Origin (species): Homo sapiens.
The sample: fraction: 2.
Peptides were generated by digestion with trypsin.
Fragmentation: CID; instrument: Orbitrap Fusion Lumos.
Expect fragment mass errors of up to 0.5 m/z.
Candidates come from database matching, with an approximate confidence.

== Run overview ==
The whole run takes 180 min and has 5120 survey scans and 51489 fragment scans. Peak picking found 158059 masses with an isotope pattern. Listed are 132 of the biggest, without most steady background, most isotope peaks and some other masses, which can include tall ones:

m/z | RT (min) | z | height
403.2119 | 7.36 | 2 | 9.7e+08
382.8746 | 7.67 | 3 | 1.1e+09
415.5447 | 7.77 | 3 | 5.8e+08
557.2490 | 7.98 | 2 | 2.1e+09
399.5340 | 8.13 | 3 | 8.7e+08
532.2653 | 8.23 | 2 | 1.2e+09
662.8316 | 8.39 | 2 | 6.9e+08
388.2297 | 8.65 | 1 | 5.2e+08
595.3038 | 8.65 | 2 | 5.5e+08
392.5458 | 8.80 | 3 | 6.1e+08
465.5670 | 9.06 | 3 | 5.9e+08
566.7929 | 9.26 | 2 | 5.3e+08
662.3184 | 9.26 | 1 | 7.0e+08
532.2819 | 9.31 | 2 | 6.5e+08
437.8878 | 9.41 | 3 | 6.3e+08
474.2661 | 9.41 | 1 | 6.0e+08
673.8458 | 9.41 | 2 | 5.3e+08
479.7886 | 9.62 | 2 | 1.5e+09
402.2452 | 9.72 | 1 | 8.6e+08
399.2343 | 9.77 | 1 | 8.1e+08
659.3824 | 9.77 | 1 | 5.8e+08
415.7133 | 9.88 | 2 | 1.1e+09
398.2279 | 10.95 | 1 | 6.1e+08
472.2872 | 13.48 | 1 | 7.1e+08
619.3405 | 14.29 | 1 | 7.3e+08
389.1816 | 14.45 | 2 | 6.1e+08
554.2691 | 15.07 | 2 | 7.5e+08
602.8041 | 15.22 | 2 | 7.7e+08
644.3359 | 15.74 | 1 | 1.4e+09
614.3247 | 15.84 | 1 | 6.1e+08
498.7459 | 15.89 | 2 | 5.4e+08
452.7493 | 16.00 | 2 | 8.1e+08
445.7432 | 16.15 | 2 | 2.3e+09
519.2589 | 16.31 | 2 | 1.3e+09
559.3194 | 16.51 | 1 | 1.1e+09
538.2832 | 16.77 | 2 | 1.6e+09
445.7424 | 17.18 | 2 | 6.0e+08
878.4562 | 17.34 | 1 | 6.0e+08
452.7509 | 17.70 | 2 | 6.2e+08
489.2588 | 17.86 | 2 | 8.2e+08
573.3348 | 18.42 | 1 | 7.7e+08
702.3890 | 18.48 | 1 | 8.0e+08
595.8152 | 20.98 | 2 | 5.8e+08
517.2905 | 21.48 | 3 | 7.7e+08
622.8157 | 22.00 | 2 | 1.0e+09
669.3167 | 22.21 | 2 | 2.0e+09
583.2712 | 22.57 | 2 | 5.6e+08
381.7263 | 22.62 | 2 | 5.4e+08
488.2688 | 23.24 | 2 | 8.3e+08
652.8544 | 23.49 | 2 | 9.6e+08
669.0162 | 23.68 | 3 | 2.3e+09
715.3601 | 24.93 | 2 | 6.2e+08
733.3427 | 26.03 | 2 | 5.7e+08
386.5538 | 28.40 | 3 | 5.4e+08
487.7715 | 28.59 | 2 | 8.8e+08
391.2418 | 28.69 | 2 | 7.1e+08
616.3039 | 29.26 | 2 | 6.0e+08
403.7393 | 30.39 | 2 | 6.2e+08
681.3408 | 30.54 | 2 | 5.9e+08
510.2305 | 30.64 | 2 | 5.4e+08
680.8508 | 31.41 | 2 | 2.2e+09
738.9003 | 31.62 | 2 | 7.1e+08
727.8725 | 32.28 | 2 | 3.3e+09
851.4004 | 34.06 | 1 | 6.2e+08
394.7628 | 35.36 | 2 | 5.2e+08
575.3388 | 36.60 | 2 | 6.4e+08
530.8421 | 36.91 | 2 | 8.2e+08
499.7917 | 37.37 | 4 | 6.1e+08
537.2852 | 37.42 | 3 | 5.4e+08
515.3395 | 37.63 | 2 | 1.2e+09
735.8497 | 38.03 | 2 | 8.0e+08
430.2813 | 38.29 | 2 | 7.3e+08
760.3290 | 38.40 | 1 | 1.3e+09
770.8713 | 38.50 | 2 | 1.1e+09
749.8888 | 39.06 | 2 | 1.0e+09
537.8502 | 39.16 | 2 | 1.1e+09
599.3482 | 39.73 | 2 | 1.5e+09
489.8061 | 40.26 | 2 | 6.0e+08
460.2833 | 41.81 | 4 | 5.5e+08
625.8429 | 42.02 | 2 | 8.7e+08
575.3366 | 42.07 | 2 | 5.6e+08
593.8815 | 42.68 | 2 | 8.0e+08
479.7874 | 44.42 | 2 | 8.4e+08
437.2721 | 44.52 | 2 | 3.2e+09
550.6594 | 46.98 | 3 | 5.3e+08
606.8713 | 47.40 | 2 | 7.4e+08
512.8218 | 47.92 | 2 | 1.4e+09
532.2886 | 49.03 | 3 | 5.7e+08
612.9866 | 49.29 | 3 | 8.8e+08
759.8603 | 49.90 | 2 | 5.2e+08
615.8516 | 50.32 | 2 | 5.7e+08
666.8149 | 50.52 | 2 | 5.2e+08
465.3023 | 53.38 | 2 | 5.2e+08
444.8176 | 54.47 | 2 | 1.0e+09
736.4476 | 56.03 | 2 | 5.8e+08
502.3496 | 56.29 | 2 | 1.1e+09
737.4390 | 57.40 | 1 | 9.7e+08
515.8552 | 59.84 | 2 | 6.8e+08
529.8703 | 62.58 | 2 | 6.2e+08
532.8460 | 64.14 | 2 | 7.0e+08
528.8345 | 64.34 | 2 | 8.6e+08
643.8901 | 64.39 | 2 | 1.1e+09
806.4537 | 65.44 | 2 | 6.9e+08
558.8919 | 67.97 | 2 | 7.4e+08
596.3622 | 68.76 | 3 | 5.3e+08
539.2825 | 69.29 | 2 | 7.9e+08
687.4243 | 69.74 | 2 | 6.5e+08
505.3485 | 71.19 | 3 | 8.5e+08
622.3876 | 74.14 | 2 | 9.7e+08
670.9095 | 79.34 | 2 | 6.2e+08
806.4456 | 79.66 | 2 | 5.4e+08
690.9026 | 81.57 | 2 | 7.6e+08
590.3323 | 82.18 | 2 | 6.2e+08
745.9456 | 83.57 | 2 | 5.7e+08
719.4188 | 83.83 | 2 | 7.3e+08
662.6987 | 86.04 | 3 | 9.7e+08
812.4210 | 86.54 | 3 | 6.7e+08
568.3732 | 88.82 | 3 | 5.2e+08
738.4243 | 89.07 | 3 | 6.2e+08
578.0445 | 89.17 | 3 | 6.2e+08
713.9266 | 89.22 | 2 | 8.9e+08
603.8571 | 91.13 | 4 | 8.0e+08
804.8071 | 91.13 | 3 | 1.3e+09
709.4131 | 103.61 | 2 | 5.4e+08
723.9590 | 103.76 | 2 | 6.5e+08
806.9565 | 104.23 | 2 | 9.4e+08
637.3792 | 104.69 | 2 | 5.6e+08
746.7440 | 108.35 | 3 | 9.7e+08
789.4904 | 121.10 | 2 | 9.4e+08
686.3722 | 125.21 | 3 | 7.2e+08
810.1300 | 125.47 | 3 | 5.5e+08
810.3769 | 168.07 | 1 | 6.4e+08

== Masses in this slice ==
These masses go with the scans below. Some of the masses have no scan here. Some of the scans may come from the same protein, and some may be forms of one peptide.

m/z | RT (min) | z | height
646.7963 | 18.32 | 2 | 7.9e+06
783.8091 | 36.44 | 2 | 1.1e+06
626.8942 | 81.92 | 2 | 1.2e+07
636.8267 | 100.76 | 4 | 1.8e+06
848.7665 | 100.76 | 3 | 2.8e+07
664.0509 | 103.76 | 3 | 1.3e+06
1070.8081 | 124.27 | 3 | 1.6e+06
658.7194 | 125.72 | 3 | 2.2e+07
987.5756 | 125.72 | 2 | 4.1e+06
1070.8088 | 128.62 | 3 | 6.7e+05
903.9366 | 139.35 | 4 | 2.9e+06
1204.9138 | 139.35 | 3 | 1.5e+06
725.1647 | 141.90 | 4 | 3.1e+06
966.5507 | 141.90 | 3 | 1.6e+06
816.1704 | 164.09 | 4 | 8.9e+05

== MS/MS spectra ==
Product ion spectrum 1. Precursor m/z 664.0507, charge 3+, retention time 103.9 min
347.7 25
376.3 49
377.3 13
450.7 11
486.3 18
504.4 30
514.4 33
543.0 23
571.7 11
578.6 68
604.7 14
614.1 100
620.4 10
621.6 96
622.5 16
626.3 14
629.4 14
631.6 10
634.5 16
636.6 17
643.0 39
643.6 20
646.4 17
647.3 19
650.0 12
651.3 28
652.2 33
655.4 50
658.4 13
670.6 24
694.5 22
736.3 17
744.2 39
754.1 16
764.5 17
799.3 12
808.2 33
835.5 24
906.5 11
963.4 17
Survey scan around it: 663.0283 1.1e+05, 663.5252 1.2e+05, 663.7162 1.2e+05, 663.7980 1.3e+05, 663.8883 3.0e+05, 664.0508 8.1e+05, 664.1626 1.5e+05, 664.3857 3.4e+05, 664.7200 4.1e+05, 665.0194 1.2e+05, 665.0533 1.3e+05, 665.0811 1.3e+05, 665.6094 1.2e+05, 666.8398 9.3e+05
Top hit: [TMT6plex]-VGQLSEGAIAAIM[Oxidation]QK[TMT6plex]
Chance of being right: 99%
Source protein: Replication protein A 70 kDa DNA-binding subunit (RPA1, P27694)
Matched peaks: {"y1": 376.3, "y1 13C": 377.3, "y2": 504.4, "b3": 514.4, "b9++": 543.0, "b10++": 578.6, "b11++": 614.1, "y3": 651.3, "parent-H2O+++": 658.4, "b12++": 670.6, "b13++": 744.2, "y4": 764.5, "b14++": 808.2, "y5": 835.5, "y6": 906.5}

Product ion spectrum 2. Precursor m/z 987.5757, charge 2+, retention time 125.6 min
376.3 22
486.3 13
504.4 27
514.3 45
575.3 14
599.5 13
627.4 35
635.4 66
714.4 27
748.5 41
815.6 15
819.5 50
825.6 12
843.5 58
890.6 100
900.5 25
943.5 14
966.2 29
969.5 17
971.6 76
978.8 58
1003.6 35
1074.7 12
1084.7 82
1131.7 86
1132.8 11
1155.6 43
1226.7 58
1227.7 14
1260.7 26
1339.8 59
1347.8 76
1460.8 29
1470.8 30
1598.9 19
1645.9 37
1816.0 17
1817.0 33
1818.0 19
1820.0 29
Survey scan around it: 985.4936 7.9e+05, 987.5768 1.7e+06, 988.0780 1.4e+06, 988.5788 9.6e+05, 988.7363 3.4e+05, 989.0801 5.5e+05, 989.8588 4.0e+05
Relative to scan 1, the neutral mass is about 15.99 Da lighter. The peaks in common include scan 1's b3, y1 and y2. Moved by the same mass: scan 1's y3 to 635.4, y4 to 748.5, y5 to 819.5, y6 to 890.6.
Top hit: [TMT6plex]-VGQLSEGAIAAIMQK[TMT6plex]
Chance of being right: 99%
Source protein: Replication protein A 70 kDa DNA-binding subunit (RPA1, P27694)
Matched peaks: {"y1": 376.3, "a3 or y2-H2O": 486.3, "y2": 504.4, "b3": 514.3, "a4": 599.5, "b4": 627.4, "y3": 635.4, "b5": 714.4, "y4": 748.5, "a6": 815.6, "y5": 819.5, "b6-H2O": 825.6, "b6": 843.5, "y6": 890.6, "b7": 900.5, "a8": 943.5, "b8": 971.6, "parent-H2O++": 978.8, "y7": 1003.6, "y8": 1074.7, "b9": 1084.7, "y9": 1131.7, "y9 13C": 1132.8, "b10": 1155.6, "b11": 1226.7, "b11 13C": 1227.7, "y10": 1260.7, "b12": 1339.8, "y11": 1347.8, "y12": 1460.8, "b13": 1470.8, "b14": 1598.9, "y14": 1645.9}

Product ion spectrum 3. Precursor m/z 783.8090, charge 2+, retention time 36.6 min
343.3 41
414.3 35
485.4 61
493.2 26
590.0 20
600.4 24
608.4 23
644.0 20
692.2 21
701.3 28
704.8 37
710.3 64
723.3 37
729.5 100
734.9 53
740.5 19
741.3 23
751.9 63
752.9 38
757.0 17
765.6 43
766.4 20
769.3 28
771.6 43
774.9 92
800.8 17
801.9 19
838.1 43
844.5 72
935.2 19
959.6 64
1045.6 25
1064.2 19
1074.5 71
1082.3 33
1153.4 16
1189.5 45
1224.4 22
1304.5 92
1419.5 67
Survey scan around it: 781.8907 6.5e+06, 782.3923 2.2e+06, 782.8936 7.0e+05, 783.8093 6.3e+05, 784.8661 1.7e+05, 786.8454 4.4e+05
Top hit: [TMT6plex]-LAADEDDDDDDE
Chance of being right: 99%
Source protein: Nucleophosmin (NPM1, P06748)
Matched peaks: {"b1": 343.3, "b2": 414.3, "b3": 485.4, "y4": 493.2, "b4": 600.4, "y5": 608.4, "a5": 701.3, "y6": 723.3, "b5": 729.5, "parent-H2O++": 774.9, "y7": 838.1, "b6": 844.5, "b7": 959.6, "y9-H2O": 1064.2, "b8": 1074.5, "y9": 1082.3, "y10": 1153.4, "b9": 1189.5, "y11": 1224.4, "b10": 1304.5, "b11": 1419.5}

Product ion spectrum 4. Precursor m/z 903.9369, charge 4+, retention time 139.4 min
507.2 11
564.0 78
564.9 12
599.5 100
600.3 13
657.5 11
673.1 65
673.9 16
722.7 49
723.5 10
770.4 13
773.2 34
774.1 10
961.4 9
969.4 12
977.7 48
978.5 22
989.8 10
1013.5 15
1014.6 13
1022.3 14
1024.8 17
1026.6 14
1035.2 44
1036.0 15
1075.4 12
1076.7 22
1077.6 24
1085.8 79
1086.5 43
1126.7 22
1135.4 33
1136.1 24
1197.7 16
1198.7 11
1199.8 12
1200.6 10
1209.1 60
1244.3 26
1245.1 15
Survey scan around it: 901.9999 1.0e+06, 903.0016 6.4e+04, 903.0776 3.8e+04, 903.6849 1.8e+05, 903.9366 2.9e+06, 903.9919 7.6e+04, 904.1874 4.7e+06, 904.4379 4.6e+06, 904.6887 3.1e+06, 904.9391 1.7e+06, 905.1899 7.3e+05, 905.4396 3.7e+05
Top hit: [TMT6plex]-QLADLENLAFVTDGNFDSASSLNSDNLDAGNR
Chance of being right: 90%
Source protein: tRNA (guanine(27)-N(2))-dimethyltransferase (TRMT1L, Q7Z2T5)
Matched peaks: {"b8++": 564.0, "b9++": 599.5, "b4": 657.5, "b10++": 673.1, "b5": 770.4, "b12++": 773.2, "y9": 961.4, "y19++": 977.7, "b16++": 989.8, "b7": 1013.5, "b7 13C": 1014.6, "y20++": 1035.2, "y10": 1075.4, "y21-H2O++": 1076.7, "y21++": 1085.8, "y22++": 1135.4, "b9": 1197.7, "b9 13C": 1198.7, "y24++": 1244.3}

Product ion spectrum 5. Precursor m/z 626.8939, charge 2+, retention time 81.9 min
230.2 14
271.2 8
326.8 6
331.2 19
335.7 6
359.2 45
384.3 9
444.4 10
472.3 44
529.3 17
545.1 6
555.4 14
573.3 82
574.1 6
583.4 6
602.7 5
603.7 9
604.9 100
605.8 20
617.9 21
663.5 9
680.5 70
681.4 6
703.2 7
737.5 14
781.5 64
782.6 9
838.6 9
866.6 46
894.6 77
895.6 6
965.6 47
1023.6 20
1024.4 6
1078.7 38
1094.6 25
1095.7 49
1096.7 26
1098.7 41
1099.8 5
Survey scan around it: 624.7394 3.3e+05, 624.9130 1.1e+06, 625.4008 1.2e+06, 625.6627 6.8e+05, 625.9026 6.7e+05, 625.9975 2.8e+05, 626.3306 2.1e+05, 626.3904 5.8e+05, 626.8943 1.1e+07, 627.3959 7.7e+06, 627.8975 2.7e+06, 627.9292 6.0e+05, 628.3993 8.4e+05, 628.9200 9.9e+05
Top hit: [TMT6plex]-EITPPVVLR
Chance of being right: 99%
Source protein: Nucleophosmin (NPM1, P06748)
Matched peaks: {"y2-NH3": 271.2, "a1": 331.2, "b1": 359.2, "a2": 444.4, "b2": 472.3, "b3-H2O": 555.4, "b3": 573.3, "y5": 583.4, "parent-H2O++": 617.9, "y6-NH3": 663.5, "y6": 680.5, "y6 13C": 681.4, "y7": 781.5, "y7 13C": 782.6, "a6": 838.6, "b6": 866.6, "y8": 894.6, "y8 13C": 895.6, "b7": 965.6, "b8": 1078.7}

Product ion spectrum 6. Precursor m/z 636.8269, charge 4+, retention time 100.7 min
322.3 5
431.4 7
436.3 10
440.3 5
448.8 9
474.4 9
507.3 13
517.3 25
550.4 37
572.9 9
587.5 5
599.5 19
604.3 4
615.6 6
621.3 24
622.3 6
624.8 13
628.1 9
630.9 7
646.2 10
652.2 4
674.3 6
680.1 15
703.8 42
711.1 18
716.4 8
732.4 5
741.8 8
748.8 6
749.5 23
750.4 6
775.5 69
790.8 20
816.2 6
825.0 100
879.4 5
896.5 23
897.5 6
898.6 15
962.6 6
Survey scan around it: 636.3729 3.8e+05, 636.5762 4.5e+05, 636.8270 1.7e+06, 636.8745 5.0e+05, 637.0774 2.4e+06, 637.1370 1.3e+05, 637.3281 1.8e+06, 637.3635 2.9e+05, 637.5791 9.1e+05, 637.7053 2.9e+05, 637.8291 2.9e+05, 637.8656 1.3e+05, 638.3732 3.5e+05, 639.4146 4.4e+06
Top hit: [TMT6plex]-DK[TMT6plex]NEQAFEEVFQNANFR
Chance of being right: 99%
Source protein: Replication protein A 70 kDa DNA-binding subunit (RPA1, P27694)
Matched peaks: {"y2": 322.3, "y3": 436.3, "y7++": 448.8, "y4": 507.3, "b6++": 572.9, "y5-NH3": 604.3, "y5": 621.3, "y5 13C": 622.3, "b8++": 711.1, "y6-NH3": 732.4, "y6": 749.5, "y6 13C": 750.4, "b9++": 775.5, "b10++": 825.0, "y7-NH3": 879.4, "y7": 896.5, "y7 13C": 897.5, "b11++": 898.6, "b12++": 962.6}

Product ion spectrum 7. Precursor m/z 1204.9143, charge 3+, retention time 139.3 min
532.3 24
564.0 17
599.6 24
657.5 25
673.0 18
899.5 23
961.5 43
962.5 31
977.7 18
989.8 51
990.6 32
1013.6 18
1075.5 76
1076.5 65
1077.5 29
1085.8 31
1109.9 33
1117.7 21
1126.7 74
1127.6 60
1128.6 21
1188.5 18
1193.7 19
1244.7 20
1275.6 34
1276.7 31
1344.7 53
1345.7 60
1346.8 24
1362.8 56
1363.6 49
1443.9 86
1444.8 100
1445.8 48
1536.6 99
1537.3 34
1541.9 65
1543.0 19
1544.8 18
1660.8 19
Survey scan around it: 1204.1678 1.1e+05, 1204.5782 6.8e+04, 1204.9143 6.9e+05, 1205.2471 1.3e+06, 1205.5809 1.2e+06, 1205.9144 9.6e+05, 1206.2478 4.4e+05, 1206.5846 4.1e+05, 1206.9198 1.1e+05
Same neutral mass as scan 4, in a different charge state and at about the same time. The peaks in common include that scan's b7, b8++, b9++, b16++, y9, y10, y19++ and y21++.
Top hit: [TMT6plex]-QLADLENLAFVTDGNFDSASSLNSDNLDAGNR
Chance of being right: 90%
Source protein: tRNA (guanine(27)-N(2))-dimethyltransferase (TRMT1L, Q7Z2T5)
Matched peaks: {"y5": 532.3, "b8++": 564.0, "b9++": 599.6, "b4": 657.5, "b10++ or y13-H2O++": 673.0, "b6": 899.5, "y9": 961.5, "y9 13C": 962.5, "y19++": 977.7, "b16++": 989.8, "b7": 1013.6, "y10": 1075.5, "y10 13C": 1076.5, "y21++": 1085.8, "b8": 1126.7, "b8 13C": 1127.6, "y11": 1188.5, "y12": 1275.6, "y12 13C": 1276.7, "b10": 1344.7, "y13": 1362.8, "y13 13C": 1363.6, "b11": 1443.9, "y29++": 1536.6, "b12": 1544.8}

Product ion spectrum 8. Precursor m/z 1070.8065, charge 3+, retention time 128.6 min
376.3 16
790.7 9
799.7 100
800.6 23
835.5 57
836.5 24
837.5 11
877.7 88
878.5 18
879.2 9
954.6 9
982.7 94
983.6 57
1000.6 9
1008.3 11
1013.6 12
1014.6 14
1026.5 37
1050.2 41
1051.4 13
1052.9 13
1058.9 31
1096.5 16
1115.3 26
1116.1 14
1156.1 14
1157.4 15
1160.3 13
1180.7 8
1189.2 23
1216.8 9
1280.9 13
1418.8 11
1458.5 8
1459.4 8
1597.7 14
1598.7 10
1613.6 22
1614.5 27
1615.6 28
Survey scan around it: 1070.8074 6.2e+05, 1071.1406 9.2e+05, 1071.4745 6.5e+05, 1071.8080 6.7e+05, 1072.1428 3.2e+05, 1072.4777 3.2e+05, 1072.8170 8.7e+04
Top hit: [Acetyl]-MEDSM[Oxidation]DMDM[Oxidation]SPLRPQNYLFGC[Carbamidomethyl]ELK[TMT6plex]
Chance of being right: 35%
Next best: [Acetyl]-MEDSMDM[Oxidation]DM[Oxidation]SPLRPQNYLFGC[Carbamidomethyl]ELK[TMT6plex] (prob. 20%); [Acetyl]-M[Oxidation]EDSMDMDM[Oxidation]SPLRPQNYLFGC[Carbamidomethyl]ELK[TMT6plex] (prob. 15%); [Acetyl]-MEDSM[Oxidation]DM[Oxidation]DMSPLRPQNYLFGC[Carbamidomethyl]ELK[TMT6plex] (prob. 10%)
Too few site-determining ions to place the modification firmly.
Source protein: Nucleophosmin (NPM1, P06748), if the peptide is right
Matched peaks, assuming the first: {"y1": 376.3, "y11++": 799.7, "y5": 835.5, "y5 13C": 836.5, "y12++": 877.7, "y14++": 982.7, "y15++": 1026.5, "b18++": 1115.3, "y17++": 1157.4, "b9": 1160.3, "b20++": 1216.8, "y11": 1597.7, "y11 13C": 1598.7, "b13": 1613.6, "b13 13C": 1614.5}

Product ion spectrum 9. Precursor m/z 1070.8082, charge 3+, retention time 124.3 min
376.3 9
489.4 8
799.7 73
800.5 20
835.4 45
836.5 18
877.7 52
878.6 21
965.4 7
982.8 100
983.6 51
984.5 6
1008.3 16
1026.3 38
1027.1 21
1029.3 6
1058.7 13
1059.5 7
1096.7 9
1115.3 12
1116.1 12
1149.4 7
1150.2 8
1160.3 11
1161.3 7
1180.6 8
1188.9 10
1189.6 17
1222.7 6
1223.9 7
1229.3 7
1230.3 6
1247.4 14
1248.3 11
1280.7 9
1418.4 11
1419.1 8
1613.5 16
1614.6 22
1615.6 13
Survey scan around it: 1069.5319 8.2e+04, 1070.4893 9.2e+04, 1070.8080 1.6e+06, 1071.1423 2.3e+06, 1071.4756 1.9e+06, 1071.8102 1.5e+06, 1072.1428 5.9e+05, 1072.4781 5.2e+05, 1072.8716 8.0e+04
Top hit: [Acetyl]-MEDSM[Oxidation]DM[Oxidation]DMSPLRPQNYLFGC[Carbamidomethyl]ELK[TMT6plex]
Chance of being right: 65%
Next best: [Acetyl]-M[Oxidation]EDSMDM[Oxidation]DMSPLRPQNYLFGC[Carbamidomethyl]ELK[TMT6plex] (prob. 20%); [Acetyl]-M[Oxidation]EDSM[Oxidation]DMDMSPLRPQNYLFGC[Carbamidomethyl]ELK[TMT6plex] (prob. 10%)
Too few site-determining ions to place the modification firmly.
Source protein: Nucleophosmin (NPM1, P06748)
Matched peaks, assuming the first: {"y1": 376.3, "y2": 489.4, "y11++": 799.7, "y5": 835.4, "y5 13C": 836.5, "y12++": 877.7, "y6-NH3": 965.4, "y14++": 982.8, "y15++": 1026.3, "b8": 1029.3, "b17++": 1058.7, "b18++": 1115.3, "y17++": 1149.4, "b9": 1160.3, "b9 13C": 1161.3, "b19++": 1188.9, "y18++": 1222.7, "b10-H2O": 1229.3, "b10-H2O 13C": 1230.3, "b10": 1247.4, "b10 13C": 1248.3, "b23++": 1418.4, "b13": 1613.5}

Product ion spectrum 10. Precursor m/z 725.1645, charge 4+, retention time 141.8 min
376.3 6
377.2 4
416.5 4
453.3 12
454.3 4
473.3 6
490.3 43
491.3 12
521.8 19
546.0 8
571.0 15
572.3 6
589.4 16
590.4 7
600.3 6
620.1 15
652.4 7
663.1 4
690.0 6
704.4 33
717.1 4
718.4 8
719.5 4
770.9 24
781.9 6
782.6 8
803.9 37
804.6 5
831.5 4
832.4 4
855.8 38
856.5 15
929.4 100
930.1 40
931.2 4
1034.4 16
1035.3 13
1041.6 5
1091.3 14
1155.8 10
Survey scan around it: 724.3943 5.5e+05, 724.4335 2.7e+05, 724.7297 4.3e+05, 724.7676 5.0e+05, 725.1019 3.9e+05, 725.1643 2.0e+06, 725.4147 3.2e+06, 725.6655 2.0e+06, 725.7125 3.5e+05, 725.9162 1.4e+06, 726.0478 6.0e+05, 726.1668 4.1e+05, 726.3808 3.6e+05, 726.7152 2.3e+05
Top hit: [TMT6plex]-ATAFNEQVDK[TMT6plex]FFPLIEVNK[TMT6plex]
Chance of being right: 99%
Source protein: Replication protein A 70 kDa DNA-binding subunit (RPA1, P27694)
Matched peaks: {"y1": 376.3, "y5++": 416.5, "y2": 490.3, "y2 13C": 491.3, "y3-NH3": 572.3, "y3": 589.4, "y3 13C": 590.4, "y4": 718.4, "y4 13C": 719.5, "b10++": 781.9, "y5": 831.5, "b11++": 855.8, "b12++": 929.4, "b14++": 1034.4, "y7": 1041.6}

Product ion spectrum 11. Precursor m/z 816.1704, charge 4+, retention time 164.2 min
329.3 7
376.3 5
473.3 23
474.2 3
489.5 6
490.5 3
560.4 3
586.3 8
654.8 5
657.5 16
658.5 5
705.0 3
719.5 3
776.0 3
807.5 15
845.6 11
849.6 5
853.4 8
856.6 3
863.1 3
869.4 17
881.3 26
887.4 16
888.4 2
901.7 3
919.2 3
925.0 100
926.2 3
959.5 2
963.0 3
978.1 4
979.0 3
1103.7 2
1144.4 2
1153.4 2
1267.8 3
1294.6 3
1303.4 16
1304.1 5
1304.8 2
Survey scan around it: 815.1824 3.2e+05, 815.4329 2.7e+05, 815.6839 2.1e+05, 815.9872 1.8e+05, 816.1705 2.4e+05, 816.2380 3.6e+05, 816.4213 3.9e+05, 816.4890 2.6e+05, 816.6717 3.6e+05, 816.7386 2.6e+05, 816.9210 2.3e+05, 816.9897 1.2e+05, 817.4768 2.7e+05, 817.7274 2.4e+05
Top hit: [TMT6plex]-IVEFLQSFDEITAMTGDGVNDAPALK[TMT6plex] + a sodium ion in place of a proton (+21.982 Da) (site open)
Chance of being right: 40%
Source protein: Sarcoplasmic/endoplasmic reticulum calcium ATPase 2 (ATP2A2, P16615), if the peptide is right
Matched peaks: {"y4++": 329.3, "y1": 376.3, "y2": 489.5, "y3": 560.4, "y4": 657.5, "y4 13C": 658.5, "y12++": 705.0, "b13-H2O++ or b13-NH3++": 853.4, "y15++": 856.6, "b6": 959.5, "b18++": 1103.7, "b21++": 1267.8, "b22++": 1303.4}

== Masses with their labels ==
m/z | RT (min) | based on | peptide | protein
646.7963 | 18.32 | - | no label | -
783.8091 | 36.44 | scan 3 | [TMT6plex]-LAADEDDDDDDE | NPM1
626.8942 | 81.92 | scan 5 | [TMT6plex]-EITPPVVLR | NPM1
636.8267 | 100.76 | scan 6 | [TMT6plex]-DK[TMT6plex]NEQAFEEVFQNANFR | RPA1
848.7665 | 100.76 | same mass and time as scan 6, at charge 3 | [TMT6plex]-DK[TMT6plex]NEQAFEEVFQNANFR | RPA1
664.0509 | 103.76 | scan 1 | [TMT6plex]-VGQLSEGAIAAIM[Oxidation]QK[TMT6plex] | RPA1
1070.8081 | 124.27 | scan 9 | [Acetyl]-MEDSM[Oxidation]DM[Oxidation]DMSPLRPQNYLFGC[Carbamidomethyl]ELK[TMT6plex] (site uncertain) | NPM1
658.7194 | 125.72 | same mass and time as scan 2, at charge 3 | [TMT6plex]-VGQLSEGAIAAIMQK[TMT6plex] | RPA1
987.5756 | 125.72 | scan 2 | [TMT6plex]-VGQLSEGAIAAIMQK[TMT6plex] | RPA1
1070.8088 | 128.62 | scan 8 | [Acetyl]-MEDSM[Oxidation]DMDM[Oxidation]SPLRPQNYLFGC[Carbamidomethyl]ELK[TMT6plex] (only a guess) | NPM1, if the peptide is right
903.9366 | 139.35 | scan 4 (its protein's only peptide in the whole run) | [TMT6plex]-QLADLENLAFVTDGNFDSASSLNSDNLDAGNR | TRMT1L (rests on one peptide)
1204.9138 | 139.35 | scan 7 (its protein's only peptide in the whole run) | [TMT6plex]-QLADLENLAFVTDGNFDSASSLNSDNLDAGNR | TRMT1L (rests on one peptide)
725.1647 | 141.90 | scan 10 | [TMT6plex]-ATAFNEQVDK[TMT6plex]FFPLIEVNK[TMT6plex] | RPA1
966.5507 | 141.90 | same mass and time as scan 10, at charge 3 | [TMT6plex]-ATAFNEQVDK[TMT6plex]FFPLIEVNK[TMT6plex] | RPA1
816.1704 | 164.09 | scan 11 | [TMT6plex]-IVEFLQSFDEITAMTGDGVNDAPALK[TMT6plex] with a sodium ion in place of a proton (+21.982 Da); the site is not settled (only a guess) | ATP2A2, if the peptide is right

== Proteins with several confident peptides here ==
- Scans 1, 2, 6 and 10: 3 peptides of Replication protein A 70 kDa DNA-binding subunit (RPA1, P27694). These scans cover residues 2-16, 235-253 and 552-568 of its 616 residues.
- Scans 3, 5 and 9: 3 peptides of Nucleophosmin (NPM1, P06748). These scans cover residues 1-24, 93-101 and 158-169 of its 294 residues. Scan 8 may belong here too.